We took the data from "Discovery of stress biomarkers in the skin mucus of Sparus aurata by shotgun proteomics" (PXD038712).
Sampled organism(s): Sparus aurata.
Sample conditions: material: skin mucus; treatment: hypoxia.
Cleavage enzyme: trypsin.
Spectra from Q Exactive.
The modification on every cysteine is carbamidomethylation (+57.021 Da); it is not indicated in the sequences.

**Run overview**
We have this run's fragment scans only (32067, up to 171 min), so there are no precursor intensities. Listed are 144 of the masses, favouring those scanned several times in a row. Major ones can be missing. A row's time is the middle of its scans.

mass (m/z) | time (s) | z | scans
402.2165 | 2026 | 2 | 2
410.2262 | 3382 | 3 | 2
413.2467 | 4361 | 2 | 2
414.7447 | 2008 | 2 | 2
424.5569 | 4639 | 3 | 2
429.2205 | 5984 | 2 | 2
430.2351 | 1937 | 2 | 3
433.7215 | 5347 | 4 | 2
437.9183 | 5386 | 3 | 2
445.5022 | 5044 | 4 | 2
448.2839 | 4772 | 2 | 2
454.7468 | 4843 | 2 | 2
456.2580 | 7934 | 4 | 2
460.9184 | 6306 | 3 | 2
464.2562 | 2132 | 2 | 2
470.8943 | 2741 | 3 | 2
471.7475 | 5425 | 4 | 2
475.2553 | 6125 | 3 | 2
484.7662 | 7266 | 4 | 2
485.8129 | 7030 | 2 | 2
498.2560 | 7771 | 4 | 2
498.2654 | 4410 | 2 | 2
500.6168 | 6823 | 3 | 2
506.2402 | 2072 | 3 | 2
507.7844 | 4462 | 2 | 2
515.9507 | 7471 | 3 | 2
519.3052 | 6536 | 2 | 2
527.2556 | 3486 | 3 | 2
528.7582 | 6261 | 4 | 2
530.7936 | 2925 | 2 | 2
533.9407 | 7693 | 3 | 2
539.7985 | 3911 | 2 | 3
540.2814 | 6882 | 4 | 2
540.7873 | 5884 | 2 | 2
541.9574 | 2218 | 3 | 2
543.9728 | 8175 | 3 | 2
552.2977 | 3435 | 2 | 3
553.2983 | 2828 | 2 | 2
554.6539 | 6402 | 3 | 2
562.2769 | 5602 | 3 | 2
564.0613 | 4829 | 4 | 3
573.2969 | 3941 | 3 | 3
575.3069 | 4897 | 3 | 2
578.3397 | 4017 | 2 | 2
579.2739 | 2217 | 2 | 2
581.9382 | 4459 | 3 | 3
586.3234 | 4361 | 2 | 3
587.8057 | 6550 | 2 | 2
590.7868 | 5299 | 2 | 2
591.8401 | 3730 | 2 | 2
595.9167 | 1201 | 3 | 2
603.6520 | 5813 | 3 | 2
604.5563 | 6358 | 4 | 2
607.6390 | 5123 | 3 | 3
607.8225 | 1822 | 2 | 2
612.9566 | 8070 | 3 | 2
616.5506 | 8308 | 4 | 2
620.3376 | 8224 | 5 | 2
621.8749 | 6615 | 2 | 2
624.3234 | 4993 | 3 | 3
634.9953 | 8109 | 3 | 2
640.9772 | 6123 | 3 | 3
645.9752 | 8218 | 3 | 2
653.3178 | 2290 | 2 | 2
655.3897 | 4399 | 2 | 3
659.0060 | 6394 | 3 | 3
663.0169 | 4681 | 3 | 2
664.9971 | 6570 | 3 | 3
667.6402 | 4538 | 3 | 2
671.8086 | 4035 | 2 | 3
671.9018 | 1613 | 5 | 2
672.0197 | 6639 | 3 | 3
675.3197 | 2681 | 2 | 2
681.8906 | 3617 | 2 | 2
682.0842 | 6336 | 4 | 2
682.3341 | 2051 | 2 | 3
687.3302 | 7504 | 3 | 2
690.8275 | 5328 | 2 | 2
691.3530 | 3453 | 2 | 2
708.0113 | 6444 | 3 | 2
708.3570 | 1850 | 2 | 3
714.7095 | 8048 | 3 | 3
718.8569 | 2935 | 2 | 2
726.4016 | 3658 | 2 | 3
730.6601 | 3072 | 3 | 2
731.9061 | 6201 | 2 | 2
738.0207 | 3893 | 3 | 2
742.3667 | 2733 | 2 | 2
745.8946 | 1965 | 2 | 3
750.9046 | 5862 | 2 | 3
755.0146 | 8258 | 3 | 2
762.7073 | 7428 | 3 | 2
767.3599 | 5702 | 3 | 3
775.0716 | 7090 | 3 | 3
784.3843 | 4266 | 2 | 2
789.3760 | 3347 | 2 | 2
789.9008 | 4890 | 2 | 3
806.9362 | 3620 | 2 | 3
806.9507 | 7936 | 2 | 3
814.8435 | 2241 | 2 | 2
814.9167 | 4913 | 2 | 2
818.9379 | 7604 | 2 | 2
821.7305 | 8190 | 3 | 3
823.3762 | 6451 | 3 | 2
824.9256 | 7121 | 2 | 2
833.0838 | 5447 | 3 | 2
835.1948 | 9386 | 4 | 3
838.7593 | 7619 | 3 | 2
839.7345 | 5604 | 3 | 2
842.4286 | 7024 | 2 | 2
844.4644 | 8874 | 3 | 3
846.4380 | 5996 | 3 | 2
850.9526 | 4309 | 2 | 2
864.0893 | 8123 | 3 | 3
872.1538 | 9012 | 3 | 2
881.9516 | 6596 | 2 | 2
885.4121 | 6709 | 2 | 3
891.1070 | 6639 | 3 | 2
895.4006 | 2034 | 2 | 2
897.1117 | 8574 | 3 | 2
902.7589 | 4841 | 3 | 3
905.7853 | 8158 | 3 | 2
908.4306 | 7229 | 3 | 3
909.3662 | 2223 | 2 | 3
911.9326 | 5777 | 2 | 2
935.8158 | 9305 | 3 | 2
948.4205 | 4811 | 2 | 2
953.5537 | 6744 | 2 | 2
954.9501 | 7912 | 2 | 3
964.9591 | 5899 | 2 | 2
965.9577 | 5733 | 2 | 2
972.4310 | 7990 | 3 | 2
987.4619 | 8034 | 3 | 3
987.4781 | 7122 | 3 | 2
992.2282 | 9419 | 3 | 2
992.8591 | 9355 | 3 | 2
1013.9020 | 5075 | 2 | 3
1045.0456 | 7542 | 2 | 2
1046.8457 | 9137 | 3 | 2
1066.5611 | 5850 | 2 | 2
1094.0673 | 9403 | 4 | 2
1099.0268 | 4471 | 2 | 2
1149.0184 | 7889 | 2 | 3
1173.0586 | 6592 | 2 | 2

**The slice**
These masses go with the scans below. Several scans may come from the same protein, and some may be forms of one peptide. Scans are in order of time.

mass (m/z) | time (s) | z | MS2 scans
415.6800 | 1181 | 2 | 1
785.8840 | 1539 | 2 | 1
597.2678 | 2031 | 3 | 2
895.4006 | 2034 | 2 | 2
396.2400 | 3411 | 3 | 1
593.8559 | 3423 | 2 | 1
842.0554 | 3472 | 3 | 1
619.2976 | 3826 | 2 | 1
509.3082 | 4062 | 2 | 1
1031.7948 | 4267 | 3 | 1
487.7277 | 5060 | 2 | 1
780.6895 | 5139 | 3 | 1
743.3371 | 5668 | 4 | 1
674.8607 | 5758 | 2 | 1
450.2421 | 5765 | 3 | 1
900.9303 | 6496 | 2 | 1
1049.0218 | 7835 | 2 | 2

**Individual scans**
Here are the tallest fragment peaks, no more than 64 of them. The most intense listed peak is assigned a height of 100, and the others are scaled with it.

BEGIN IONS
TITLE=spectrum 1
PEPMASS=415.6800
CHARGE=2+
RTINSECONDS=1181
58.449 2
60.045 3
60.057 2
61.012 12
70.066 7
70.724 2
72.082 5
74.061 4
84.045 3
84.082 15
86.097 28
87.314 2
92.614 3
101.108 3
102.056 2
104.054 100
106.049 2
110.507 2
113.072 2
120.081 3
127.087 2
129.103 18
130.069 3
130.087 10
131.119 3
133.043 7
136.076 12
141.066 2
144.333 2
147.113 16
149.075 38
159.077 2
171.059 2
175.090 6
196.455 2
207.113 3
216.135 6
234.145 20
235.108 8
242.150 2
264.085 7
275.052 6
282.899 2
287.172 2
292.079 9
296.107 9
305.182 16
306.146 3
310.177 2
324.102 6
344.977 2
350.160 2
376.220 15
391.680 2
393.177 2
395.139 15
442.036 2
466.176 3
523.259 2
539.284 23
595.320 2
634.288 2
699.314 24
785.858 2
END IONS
Peptide: MCYAASK, near certain, 99%
Protein: Cofilin-1-like (LOC115596464, A0A671YQQ7)
What each peak is:
60.045: imm(S)
84.082: imm(K-NH3)
101.108: imm(K)
104.054: imm(M)
129.103: y1-H2O+
130.087: y1-NH3+
133.043: imm(C(cam))
136.076: imm(Y)
141.066: int AS-H2O
147.113: y1+
159.077: int AS
207.113: int YA-CO
216.135: y2-H2O+
234.145: y2+
235.108: int YA
264.085: a2+
287.172: y3-H2O+
292.079: b2+
296.107: int CY-CO
305.182: y3+
306.146: int YAA
324.102: int CY
350.160: y6++
376.220: y4+
393.177: int YAAS
395.139: int CYA
466.176: int CYAA
539.284: y5+
699.314: y6+

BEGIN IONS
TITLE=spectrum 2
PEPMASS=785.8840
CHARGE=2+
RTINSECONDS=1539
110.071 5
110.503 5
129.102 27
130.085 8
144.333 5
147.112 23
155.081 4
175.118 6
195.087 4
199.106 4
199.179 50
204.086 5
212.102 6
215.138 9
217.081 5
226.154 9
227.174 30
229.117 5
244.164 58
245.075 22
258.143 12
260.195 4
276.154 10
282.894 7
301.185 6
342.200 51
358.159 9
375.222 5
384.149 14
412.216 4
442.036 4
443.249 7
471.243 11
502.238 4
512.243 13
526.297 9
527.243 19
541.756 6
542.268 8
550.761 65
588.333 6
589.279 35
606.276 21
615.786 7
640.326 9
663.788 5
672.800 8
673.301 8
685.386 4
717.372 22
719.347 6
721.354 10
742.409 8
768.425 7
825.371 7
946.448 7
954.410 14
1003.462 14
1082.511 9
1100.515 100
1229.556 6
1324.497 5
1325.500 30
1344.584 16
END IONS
Peptide: LLDEPGGGDKPSEEK, near certain, 99%
Protein: Transcription elongation factor (TCEA1, A0A671V9D9)
What each peak is:
129.102: y1-H2O+
130.085: y1-NH3+
147.112: y1+
155.081: int PG
199.179: a2+
212.102: int PGG
217.081: int SE
226.154: int KP
227.174: b2+
229.117: int LD
245.075: int DE
258.143: y2-H2O+
276.154: y2+
342.200: b3+
358.159: int LDE
384.149: int PGGGD
443.249: a4+
471.243: b4+
502.238: y10++
512.243: int PGGGDK
541.756: y11-H2O++
550.761: y11++
589.279: y5+
606.276: y12-H2O++
663.788: y13-H2O++
672.800: y13++
673.301: y13++ isotope
717.372: y6+
721.354: b8-H2O+
946.448: y9+
1003.462: y10+
1082.511: y11-H2O+
1100.515: y11+
1229.556: y12+
1344.584: y13+

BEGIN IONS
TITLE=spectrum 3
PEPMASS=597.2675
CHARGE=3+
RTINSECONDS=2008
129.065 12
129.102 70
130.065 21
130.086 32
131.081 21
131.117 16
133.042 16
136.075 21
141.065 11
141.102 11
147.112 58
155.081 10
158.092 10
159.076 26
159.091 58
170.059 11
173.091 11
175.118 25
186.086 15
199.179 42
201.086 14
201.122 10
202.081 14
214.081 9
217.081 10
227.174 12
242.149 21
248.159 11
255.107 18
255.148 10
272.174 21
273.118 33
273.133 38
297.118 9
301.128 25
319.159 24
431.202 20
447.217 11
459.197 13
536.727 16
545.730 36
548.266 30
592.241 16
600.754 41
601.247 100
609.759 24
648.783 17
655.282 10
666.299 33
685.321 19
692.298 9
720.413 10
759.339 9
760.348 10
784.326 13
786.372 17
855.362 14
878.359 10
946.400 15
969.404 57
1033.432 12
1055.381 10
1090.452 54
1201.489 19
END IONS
Peptide: ASNWLQGSCTHTQGDK, near certain, 99%
Protein: a variant or close relative of F5/8 type C domain-containing protein (A0A671TNG7)
What each peak is:
129.102: y1-H2O+
130.086: y1-NH3+
131.081: a2+
133.042: imm(C(cam))
141.065: b2-H2O+
147.112: y1+
158.092: int QG-CO
159.076: b2+
159.091: imm(W)
186.086: int QG
202.081: int SN
242.149: int LQ
255.107: b3-H2O+
273.118: b3+
273.133: int NW-CO
301.128: int NW
319.159: y3+
431.202: a4+
447.217: y4+
459.197: b4+
536.727: y10-H2O++
545.730: y10++
548.266: y5+
600.754: y11-H2O++
601.247: y11-NH3++
609.759: y11++
666.299: y12++
685.321: y6+
759.339: y13++
786.372: y7+
946.400: y8+
1033.432: y9+
1090.452: y10+
1201.489: y11-NH3+

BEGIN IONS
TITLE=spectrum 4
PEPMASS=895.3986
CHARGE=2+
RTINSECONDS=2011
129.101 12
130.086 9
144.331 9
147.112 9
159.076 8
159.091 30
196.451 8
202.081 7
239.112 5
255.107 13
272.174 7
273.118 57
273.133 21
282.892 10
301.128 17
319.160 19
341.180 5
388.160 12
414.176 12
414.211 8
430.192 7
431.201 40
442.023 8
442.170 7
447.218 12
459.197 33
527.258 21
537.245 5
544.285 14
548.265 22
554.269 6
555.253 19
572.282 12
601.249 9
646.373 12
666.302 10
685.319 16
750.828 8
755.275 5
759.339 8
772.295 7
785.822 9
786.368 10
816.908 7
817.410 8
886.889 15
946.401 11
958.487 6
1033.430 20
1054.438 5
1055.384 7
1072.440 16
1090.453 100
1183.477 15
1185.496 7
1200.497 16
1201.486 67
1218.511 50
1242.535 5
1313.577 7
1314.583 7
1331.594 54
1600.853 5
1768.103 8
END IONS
The same neutral mass as scan 3, at another charge and at about the same time. Recurring here: scan 3's y5+, y6+, y7+, y8+, y9+, y10+, y12++ and y13++.
Peptide: ASNWLQGSCTHTQGDK, near certain, 99%
Protein: a variant or close relative of F5/8 type C domain-containing protein (A0A671TNG7)
What each peak is:
129.101: y1-H2O+
130.086: y1-NH3+
147.112: y1+
159.076: b2+
159.091: imm(W)
202.081: int SN
239.112: int TH
255.107: b3-H2O+
273.118: b3+
273.133: int NW-CO
301.128: int NW
319.160: y3+
388.160: int SNW
414.211: int NWL
430.192: y4-NH3+
431.201: a4+
442.170: b4-NH3+
447.218: y4+
459.197: b4+
544.285: a5+
548.265: y5+
554.269: b5-H2O+
555.253: b5-NH3+
572.282: b5+
601.249: y11-NH3++
666.302: y12++
685.319: y6+
750.828: y13-NH3++
759.339: y13++
786.368: y7+
886.889: precursor-NH3++
946.401: y8+
1033.430: y9+
1072.440: y10-H2O+
1090.453: y10+
1200.497: y11-H2O+
1201.486: y11-NH3+
1218.511: y11+
1242.535: b11+
1313.577: y12-H2O+
1314.583: y12-H2O+ isotope
1331.594: y12+

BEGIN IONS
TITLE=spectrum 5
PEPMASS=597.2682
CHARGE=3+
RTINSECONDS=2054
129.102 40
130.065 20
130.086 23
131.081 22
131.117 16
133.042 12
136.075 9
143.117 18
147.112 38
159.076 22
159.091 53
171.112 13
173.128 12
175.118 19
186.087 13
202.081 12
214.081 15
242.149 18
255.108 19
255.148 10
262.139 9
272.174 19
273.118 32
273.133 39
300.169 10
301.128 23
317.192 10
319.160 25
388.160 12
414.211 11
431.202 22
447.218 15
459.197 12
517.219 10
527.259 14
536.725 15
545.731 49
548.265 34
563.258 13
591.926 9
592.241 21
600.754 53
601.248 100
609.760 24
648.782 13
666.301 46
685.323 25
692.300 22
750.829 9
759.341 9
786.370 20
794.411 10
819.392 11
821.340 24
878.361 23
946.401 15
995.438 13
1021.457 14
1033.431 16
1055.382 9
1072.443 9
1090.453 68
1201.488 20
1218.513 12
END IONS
The same neutral mass as scan 4, in a different charge state. The peaks in common include that scan's y6+, y7+, y8+, y9+, y10+, y11+, y12++ and y13++.
Peptide: ASNWLQGSCTHTQGDK, near certain, 99%
Protein: a variant or close relative of F5/8 type C domain-containing protein (A0A671TNG7)
What each peak is:
129.102: y1-H2O+
130.086: y1-NH3+
131.081: a2+
133.042: imm(C(cam))
147.112: y1+
159.076: b2+
159.091: imm(W)
186.087: int QG
202.081: int SN
242.149: int LQ
255.108: b3-H2O+
262.139: y2+
272.174: int WL-CO
273.118: b3+
273.133: int NW-CO
300.169: int WL
301.128: int NW
319.160: y3+
388.160: int SNW
414.211: int NWL
431.202: a4+
447.218: y4+
459.197: b4+
517.219: y9++
536.725: y10-H2O++
545.731: y10++
548.265: y5+
600.754: y11-H2O++
601.248: y11-NH3++
609.760: y11++
666.301: y12++
685.323: y6+
750.829: y13-NH3++
759.341: y13++
786.370: y7+
946.401: y8+
1033.431: y9+
1072.443: y10-H2O+
1090.453: y10+
1201.488: y11-NH3+
1218.513: y11+

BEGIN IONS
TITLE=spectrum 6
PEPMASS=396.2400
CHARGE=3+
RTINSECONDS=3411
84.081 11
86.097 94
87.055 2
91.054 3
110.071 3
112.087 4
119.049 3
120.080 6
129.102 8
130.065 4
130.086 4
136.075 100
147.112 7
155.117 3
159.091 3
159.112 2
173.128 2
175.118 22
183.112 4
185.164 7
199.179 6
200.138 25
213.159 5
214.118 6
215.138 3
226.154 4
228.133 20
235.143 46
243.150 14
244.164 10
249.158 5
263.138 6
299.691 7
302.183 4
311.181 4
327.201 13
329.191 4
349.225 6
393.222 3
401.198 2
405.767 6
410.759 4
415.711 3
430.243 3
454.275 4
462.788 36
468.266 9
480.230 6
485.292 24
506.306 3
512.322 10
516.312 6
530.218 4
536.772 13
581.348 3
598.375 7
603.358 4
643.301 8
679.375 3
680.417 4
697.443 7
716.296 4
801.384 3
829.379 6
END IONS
Peptide: YVNIVIPGRR, near certain, 99%
Protein: F5/8 type C domain-containing protein (A0A671TNG7)
What each peak is:
86.097: imm(L/I)
87.055: imm(N)
112.087: imm(R-NH3)
136.075: imm(Y)
175.118: y1+
185.164: int IV-CO
200.138: int NI-CO
213.159: int IV
214.118: int VN
228.133: int NI
235.143: a2+
243.150: y4++
263.138: b2+
299.691: y5++
311.181: int PGR
327.201: int VNI
349.225: y6++
405.767: y7++
454.275: y8-NH3++
462.788: y8++
468.266: y4-NH3+
485.292: y4+
512.322: y9++
581.348: y5-NH3+
598.375: y5+
680.417: y6-NH3+
697.443: y6+

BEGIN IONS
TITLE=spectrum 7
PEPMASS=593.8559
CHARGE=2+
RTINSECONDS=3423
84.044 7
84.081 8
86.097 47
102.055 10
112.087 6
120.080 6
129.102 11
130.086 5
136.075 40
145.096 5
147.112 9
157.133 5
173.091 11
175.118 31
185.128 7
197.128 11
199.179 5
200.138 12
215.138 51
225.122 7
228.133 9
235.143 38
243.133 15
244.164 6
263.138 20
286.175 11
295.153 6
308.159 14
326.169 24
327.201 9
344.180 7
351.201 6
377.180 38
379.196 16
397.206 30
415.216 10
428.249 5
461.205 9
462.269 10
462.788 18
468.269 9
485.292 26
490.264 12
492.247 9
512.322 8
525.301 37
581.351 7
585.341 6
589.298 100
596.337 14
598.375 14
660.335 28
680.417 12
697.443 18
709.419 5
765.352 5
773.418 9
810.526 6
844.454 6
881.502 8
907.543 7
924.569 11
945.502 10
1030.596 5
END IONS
Same neutral mass as scan 6, in a different charge state and at about the same time. Recurring here: scan 6's b2+, y1+, y4+, y5+, y6+, y8++ and y9++.
Peptide: YVNIVIPGRR, near certain, 99%
Protein: F5/8 type C domain-containing protein (A0A671TNG7)
What each peak is:
86.097: imm(L/I)
112.087: imm(R-NH3)
136.075: imm(Y)
175.118: y1+
235.143: a2+
263.138: b2+
327.201: int VNI
377.180: b3+
462.269: a4+
462.788: y8++
468.269: y4-NH3+
485.292: y4+
490.264: b4+
512.322: y9++
581.351: y5-NH3+
585.341: precursor-NH3++
598.375: y5+
680.417: y6-NH3+
697.443: y6+
810.526: y7+
907.543: y8-NH3+
924.569: y8+
Likely also present: EITALAPPTM[Oxidation]K [z=2] - y1+ 147.112, b2+ 243.133, b3+ 344.180, b4+ 415.216, y4+ 492.247, y5+ 589.298, y6+ 660.335, y7+ 773.418, y8+ 844.454, y9+ 945.502

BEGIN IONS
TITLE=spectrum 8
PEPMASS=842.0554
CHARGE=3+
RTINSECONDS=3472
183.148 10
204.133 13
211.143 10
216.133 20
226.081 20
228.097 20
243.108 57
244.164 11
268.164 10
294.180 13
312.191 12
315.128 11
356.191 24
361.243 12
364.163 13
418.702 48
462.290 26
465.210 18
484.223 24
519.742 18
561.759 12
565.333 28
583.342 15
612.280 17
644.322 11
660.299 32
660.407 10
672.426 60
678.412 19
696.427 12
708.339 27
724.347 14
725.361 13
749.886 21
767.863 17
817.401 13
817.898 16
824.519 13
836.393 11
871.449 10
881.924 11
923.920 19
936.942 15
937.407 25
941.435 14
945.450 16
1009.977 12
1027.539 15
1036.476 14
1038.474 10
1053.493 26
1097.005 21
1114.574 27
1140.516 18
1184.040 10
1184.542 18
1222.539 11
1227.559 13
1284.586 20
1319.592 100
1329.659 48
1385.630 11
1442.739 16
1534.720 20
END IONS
Peptide: EAVRDHQMATTGGTQTDLFTCGK, near certain, 99%
Protein: Transcription elongation factor (TCEA1, A0A671V9D9)
What each peak is:
204.133: y2+
364.163: y3+
418.702: b7++
465.210: y4+
484.223: b8++
519.742: b9++
612.280: y5+
708.339: b6+
725.361: y6+
836.393: b7+
941.435: y8+
1038.474: b9+
1227.559: y11+
1284.586: y12+
1385.630: y13+
Likely also present: NQISQSGVQVDVDAPK [z=2] - b2+ 243.108, y2+ 244.164, b3+ 356.191, y6+ 644.322, y8+ 871.449, y10+ 1027.539, y11+ 1114.574, y13+ 1329.659, y14+ 1442.739

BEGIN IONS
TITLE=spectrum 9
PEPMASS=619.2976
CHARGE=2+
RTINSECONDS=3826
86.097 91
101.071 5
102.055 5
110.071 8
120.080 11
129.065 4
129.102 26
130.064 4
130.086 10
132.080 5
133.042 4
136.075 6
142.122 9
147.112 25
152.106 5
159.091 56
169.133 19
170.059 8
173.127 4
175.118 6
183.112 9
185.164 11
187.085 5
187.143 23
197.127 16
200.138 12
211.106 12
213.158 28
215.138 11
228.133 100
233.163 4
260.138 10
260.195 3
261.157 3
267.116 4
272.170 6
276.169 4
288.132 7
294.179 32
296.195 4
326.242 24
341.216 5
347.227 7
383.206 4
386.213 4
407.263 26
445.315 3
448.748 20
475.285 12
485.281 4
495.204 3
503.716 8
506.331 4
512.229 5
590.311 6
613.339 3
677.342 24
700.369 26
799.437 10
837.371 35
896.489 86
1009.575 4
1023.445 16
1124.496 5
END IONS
Peptide: LTWCSDGASIK, near certain, 99%
Protein: Cofilin-1-like (LOC115596464, A0A671YQQ7)
What each peak is:
86.097: imm(L/I)
129.102: y1-H2O+
130.086: y1-NH3+
133.042: imm(C(cam))
147.112: y1+
159.091: imm(W)
187.143: a2+
197.127: b2-H2O+
215.138: b2+
260.195: y2+
347.227: y3+
383.206: b3-H2O+
475.285: y5+
503.716: y9-NH3++
512.229: y9++
590.311: y6+
677.342: y7+
837.371: y8+
1023.445: y9+
1124.496: y10+

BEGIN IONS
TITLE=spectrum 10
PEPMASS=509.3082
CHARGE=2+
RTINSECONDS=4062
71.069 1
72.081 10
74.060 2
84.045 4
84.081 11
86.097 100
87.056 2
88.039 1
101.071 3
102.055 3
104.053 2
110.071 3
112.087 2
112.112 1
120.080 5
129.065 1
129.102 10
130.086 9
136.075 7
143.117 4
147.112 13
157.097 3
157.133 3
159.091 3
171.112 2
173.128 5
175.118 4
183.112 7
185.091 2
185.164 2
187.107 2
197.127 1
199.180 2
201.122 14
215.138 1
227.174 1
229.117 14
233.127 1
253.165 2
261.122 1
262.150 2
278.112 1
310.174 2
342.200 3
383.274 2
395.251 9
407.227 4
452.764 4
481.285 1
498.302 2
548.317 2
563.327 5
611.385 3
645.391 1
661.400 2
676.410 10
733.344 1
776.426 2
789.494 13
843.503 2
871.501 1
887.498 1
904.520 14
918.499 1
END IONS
Peptide: LDLLRPYK, near certain, 99%
Protein: F5/8 type C domain-containing protein (A0A671TNG7)
What each peak is:
84.081: imm(K-NH3)
86.097: imm(L/I)
88.039: imm(D)
112.087: imm(R-NH3)
129.102: y1-H2O+
130.086: y1-NH3+
136.075: imm(Y)
147.112: y1+
199.180: int LL-CO
201.122: a2+
227.174: int LL
229.117: b2+
233.127: int PY-CO
261.122: int PY
310.174: y2+
342.200: b3+
383.274: int LLR
395.251: y6++
407.227: y3+
452.764: y7++
498.302: int DLLR
563.327: y4+
611.385: b5+
676.410: y5+
789.494: y6+
843.503: a7+
871.501: b7+
887.498: y7-NH3+
904.520: y7+

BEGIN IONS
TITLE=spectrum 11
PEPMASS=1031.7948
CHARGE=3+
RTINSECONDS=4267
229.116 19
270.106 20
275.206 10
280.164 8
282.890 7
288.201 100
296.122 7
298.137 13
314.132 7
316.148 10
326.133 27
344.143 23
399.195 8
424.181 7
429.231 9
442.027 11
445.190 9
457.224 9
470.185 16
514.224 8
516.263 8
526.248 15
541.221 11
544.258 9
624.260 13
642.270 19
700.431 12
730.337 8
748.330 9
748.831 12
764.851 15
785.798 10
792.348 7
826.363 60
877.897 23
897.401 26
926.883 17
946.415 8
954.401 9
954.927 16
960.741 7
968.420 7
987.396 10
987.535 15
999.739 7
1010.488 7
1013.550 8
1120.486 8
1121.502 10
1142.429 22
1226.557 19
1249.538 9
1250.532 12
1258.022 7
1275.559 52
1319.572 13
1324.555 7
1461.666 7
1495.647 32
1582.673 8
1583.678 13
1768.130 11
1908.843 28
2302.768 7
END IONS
Peptide: EVDLSPGDAEATPTQSPGDSELAPSQDHDK, very likely, 90%
Protein: Erythrocyte membrane protein band 4.1 like 2 (EPB41L2, A0A671Y4R6)
What each peak is:
229.116: b2+
270.106: int PGD
316.148: a3+
326.133: b3-H2O+
344.143: b3+
399.195: y3+
429.231: a4+
445.190: int DSEL
457.224: b4+
470.185: int PGDAE
514.224: y4+
516.263: a5+
526.248: b5-H2O+
541.221: int PGDAEA
544.258: b5+
748.330: y14++
748.831: y14++ isotope
826.363: y7+
897.401: y8+
946.415: y18-NH3++
954.927: y18++
1010.488: y9+
1226.557: y11+
1275.559: y25++
1324.555: y12-NH3+
1495.647: y14+
1582.673: y15+
1583.678: y15+ isotope
1908.843: y18+

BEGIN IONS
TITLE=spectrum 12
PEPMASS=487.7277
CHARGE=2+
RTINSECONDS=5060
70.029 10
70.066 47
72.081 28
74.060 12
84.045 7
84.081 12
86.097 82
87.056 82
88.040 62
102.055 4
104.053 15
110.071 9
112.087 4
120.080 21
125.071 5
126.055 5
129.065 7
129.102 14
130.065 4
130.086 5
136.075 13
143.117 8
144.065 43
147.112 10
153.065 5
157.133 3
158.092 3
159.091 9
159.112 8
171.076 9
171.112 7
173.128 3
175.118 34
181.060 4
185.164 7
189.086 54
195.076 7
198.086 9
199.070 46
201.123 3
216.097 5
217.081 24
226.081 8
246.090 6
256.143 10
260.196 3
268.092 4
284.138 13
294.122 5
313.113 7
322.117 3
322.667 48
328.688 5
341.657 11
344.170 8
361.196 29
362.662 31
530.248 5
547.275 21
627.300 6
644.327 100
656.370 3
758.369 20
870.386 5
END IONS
Peptide: DTNPWWR, near certain, 99%
Protein: F5/8 type C domain-containing protein (A0A671TNG7)
What each peak is:
70.066: imm(P)
74.060: imm(T)
87.056: imm(N)
88.040: a1+
112.087: imm(R-NH3)
158.092: y1-NH3+
159.091: imm(W)
175.118: y1+
189.086: a2+
198.086: int TN-H2O
199.070: b2-H2O+
216.097: int TN
217.081: b2+
256.143: int PW-CO
284.138: int PW
313.113: b3-H2O+
322.667: y4++
344.170: y2-NH3+
361.196: y2+
530.248: y3-NH3+
547.275: y3+
627.300: y4-NH3+
644.327: y4+
758.369: y5+

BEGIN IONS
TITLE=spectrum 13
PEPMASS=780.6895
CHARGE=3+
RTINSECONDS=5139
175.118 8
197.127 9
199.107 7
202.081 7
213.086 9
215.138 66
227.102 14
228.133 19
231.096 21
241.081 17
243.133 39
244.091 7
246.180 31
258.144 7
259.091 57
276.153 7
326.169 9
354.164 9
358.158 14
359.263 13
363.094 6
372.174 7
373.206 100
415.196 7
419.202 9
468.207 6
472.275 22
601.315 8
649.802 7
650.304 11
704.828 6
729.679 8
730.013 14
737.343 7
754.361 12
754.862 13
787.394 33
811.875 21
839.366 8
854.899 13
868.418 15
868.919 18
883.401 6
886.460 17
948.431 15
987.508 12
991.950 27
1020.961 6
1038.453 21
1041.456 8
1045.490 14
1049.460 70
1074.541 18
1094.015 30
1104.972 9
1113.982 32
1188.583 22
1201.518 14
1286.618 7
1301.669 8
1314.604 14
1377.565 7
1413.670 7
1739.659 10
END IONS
Peptide: IEDSCIDVSRCVCEEELVK, near certain, 99%
Protein: Cofilin-1-like (LOC115596464, A0A671YQQ7)
What each peak is:
215.138: a2+
243.133: b2+
246.180: y2+
354.164: int EEL-H2O
358.158: b3+
359.263: y3+
363.094: int DSC
372.174: int EEL
704.828: y11++
754.361: y12++
754.862: y12++ isotope
811.875: y13++
868.418: y14++
868.919: y14++ isotope
948.431: y15++
991.950: y16++
1049.460: y17++
1104.972: y18-H2O++
1113.982: y18++

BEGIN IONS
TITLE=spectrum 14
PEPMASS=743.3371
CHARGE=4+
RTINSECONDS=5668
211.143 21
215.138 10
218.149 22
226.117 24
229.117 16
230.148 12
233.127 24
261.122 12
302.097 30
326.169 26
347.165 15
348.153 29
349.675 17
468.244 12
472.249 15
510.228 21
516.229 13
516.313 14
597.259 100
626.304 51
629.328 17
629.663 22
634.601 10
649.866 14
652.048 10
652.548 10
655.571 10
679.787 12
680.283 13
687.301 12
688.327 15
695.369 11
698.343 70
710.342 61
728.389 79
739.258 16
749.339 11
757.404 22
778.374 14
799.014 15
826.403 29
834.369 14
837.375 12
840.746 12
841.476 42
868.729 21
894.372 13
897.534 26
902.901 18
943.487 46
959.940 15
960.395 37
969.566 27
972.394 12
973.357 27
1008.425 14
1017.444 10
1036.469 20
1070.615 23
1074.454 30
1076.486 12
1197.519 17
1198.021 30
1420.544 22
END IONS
Peptide: no reliable match

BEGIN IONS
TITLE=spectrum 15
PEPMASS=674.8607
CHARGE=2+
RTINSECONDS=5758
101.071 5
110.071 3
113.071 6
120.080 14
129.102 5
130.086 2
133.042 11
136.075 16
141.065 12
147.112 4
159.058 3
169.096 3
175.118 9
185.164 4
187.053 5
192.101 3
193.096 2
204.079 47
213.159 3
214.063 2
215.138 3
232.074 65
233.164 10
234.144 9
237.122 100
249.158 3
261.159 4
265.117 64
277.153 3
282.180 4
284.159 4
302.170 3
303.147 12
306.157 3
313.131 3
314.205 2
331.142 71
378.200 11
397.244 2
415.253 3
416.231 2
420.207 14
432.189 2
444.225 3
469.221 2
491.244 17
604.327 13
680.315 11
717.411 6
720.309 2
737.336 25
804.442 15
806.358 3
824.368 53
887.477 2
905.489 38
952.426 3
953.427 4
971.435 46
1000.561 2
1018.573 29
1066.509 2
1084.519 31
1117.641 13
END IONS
Peptide: CAVITSILAGESK, near certain, 99%
Protein: F5/8 type C domain-containing protein (A0A671TNG7)
What each peak is:
129.102: y1-H2O+
130.086: y1-NH3+
133.042: a1+
147.112: y1+
185.164: int VI-CO
204.079: a2+
213.159: int VI
214.063: b2-H2O+
215.138: int IT
232.074: b2+
234.144: y2+
284.159: int ITS-H2O
302.170: int ITS
303.147: a3+
313.131: b3-H2O+
314.205: int VIT
331.142: b3+
415.253: int ITSI
416.231: a4+
420.207: y4+
444.225: b4+
491.244: y5+
604.327: y6+
717.411: y7+
804.442: y8+
887.477: y9-H2O+
905.489: y9+
1000.561: y10-H2O+
1018.573: y10+
1117.641: y11+
Likely also present: TYLFSGPNYMR [z=2] - y1+ 175.118, b2+ 265.117, y2+ 306.157, b3+ 378.200, y3+ 469.221, y5+ 680.315, y6+ 737.336, y7+ 824.368, y8+ 971.435, y9+ 1084.519

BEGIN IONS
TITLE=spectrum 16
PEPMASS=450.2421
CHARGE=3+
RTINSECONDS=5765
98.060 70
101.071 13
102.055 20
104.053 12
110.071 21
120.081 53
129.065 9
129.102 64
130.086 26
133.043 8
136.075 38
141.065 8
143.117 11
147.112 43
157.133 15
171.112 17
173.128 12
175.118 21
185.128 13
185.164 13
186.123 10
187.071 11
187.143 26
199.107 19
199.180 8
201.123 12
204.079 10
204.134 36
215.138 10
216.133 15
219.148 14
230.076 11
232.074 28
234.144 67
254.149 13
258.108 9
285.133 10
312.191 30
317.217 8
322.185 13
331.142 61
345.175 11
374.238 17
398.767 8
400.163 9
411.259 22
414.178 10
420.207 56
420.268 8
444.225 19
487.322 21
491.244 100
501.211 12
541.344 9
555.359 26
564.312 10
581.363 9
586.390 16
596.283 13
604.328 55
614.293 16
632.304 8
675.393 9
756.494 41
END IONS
The same neutral mass as scan 15, in a different charge state and at about the same time. The peaks in common include that scan's b2+, b3+, b4+, y1+, y2+, y4+, y5+ and y6+.
Peptide: CAVITSILAGESK, near certain, 99%
Protein: F5/8 type C domain-containing protein (A0A671TNG7)
What each peak is:
102.055: imm(E)
129.102: y1-H2O+
130.086: y1-NH3+
133.043: a1+
147.112: y1+
204.079: a2+
216.133: y2-H2O+
232.074: b2+
234.144: y2+
258.108: int AGE
331.142: b3+
345.175: y3-H2O+
420.207: y4+
444.225: b4+
491.244: y5+
604.328: y6+
614.293: b6-H2O+
632.304: b6+

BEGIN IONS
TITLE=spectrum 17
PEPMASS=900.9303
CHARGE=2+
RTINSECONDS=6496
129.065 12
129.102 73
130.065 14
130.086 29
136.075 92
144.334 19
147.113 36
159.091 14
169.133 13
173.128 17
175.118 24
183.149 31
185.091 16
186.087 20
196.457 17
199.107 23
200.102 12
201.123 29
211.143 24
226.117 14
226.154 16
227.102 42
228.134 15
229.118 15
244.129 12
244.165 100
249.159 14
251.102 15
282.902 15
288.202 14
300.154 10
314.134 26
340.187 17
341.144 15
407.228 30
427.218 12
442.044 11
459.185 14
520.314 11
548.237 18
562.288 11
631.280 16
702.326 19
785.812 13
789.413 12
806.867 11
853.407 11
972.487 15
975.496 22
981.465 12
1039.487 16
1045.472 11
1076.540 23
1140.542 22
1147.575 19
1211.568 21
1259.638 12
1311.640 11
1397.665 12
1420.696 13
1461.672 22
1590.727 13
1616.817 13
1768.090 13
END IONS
Peptide: LPESYATWM[Oxidation]GEIYPK, near certain, 99%
Protein: Xaa-Pro dipeptidase (PEPD, A0A671XC45)
What each peak is:
129.102: y1-H2O+
130.086: y1-NH3+
136.075: imm(Y)
147.113: y1+
159.091: imm(W)
183.149: a2+
211.143: b2+
226.154: y2-H2O+
244.165: y2+
300.154: int GEI
314.134: int PES
340.187: b3+
407.228: y3+
427.218: b4+
520.314: y4+
548.237: int PESYA
789.413: y7-CH4SO+
853.407: y7+
975.496: y8-CH4SO+
1039.487: y8+
1076.540: y9-CH4SO+
1140.542: y9+
1147.575: y10-CH4SO+
1211.568: y10+
1397.665: y12-CH4SO+
1461.672: y12+
1590.727: y13+

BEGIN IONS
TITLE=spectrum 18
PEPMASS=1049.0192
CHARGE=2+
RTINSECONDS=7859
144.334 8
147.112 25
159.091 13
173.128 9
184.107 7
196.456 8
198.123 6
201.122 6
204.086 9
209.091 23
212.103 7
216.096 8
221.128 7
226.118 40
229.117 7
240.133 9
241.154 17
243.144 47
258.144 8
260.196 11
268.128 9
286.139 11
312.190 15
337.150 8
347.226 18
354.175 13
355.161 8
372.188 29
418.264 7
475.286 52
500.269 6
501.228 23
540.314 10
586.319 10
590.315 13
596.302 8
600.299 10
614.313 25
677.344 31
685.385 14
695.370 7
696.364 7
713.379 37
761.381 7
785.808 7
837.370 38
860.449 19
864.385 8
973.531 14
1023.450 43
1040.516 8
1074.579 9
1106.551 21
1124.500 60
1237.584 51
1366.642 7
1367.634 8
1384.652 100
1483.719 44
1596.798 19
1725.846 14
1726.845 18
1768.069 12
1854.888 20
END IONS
Against scan 9, this peptide measures about 859.44 Da heavier. Recurring here: scan 9's y2+, y3+, y5+, y6+, y7+, y8+, y9+ and y10+. Moved by the same mass: scan 9's b2+ to 1074.579 (b9+ here).
Peptide: NKEELVFLTWCSDGASIK, near certain, 99%
Protein: Cofilin-1-like (LOC115596464, A0A671YQQ7)
What each peak is:
147.112: y1+
159.091: imm(W)
173.128: int SI-CO
201.122: int SI
216.096: int GAS
226.118: b2-NH3+
240.133: int KE-H2O
243.144: b2+
258.144: int KE
260.196: y2+
347.226: y3+
354.175: b3-H2O+
355.161: b3-NH3+
372.188: b3+
418.264: y4+
475.286: y5+
500.269: int KEEL
501.228: b4+
586.319: a5+
590.315: y6+
596.302: b5-H2O+
614.313: b5+
677.344: y7+
685.385: a6+
695.370: b6-H2O+
713.379: b6+
837.370: y8+
860.449: b7+
973.531: b8+
1023.450: y9+
1074.579: b9+
1124.500: y10+
1237.584: y11+
1366.642: y12-H2O+
1367.634: y12-NH3+
1384.652: y12+
1483.719: y13+
1596.798: y14+
1725.846: y15+
1726.845: y15+ isotope
1854.888: y16+

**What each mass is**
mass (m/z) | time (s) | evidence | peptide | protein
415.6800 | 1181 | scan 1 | MCYAASK | Cofilin-1-like (A0A671YQQ7)
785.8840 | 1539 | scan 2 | LLDEPGGGDKPSEEK | TCEA1
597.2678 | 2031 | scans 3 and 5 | ASNWLQGSCTHTQGDK | a variant or close relative of F5/8 type C domain-containing protein (A0A671TNG7)
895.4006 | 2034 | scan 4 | ASNWLQGSCTHTQGDK | a variant or close relative of F5/8 type C domain-containing protein (A0A671TNG7)
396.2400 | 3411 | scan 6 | YVNIVIPGRR | F5/8 type C domain-containing protein (A0A671TNG7)
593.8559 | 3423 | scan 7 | YVNIVIPGRR | F5/8 type C domain-containing protein (A0A671TNG7)
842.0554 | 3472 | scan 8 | EAVRDHQMATTGGTQTDLFTCGK | TCEA1
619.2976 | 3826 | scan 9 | LTWCSDGASIK | Cofilin-1-like (A0A671YQQ7)
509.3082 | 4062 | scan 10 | LDLLRPYK | F5/8 type C domain-containing protein (A0A671TNG7)
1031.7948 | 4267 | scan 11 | EVDLSPGDAEATPTQSPGDSELAPSQDHDK | EPB41L2
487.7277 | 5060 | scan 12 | DTNPWWR | F5/8 type C domain-containing protein (A0A671TNG7)
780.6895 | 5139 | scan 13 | IEDSCIDVSRCVCEEELVK | Cofilin-1-like (A0A671YQQ7)
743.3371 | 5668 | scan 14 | not assigned | -
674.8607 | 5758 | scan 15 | CAVITSILAGESK | F5/8 type C domain-containing protein (A0A671TNG7)
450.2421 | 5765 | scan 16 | CAVITSILAGESK | F5/8 type C domain-containing protein (A0A671TNG7)
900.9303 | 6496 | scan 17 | LPESYATWM[Oxidation]GEIYPK | PEPD
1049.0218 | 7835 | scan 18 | NKEELVFLTWCSDGASIK | Cofilin-1-like (A0A671YQQ7)

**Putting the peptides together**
- Scans 1, 9, 13 and 18: 4 peptides of Cofilin-1-like (LOC115596464, A0A671YQQ7). These scans cover residues 38-56, 90-107 and 110-116 of its 160 residues.
- Scans 2 and 8: 2 peptides of Transcription elongation factor (TCEA1, A0A671V9D9). These scans cover residues 80-94 and 252-274 of its 339 residues.
- Scans 3, 4, 5, 6, 7, 10, 12, 15 and 16: 5 peptides of F5/8 type C domain-containing protein (A0A671TNG7) or of its close relatives.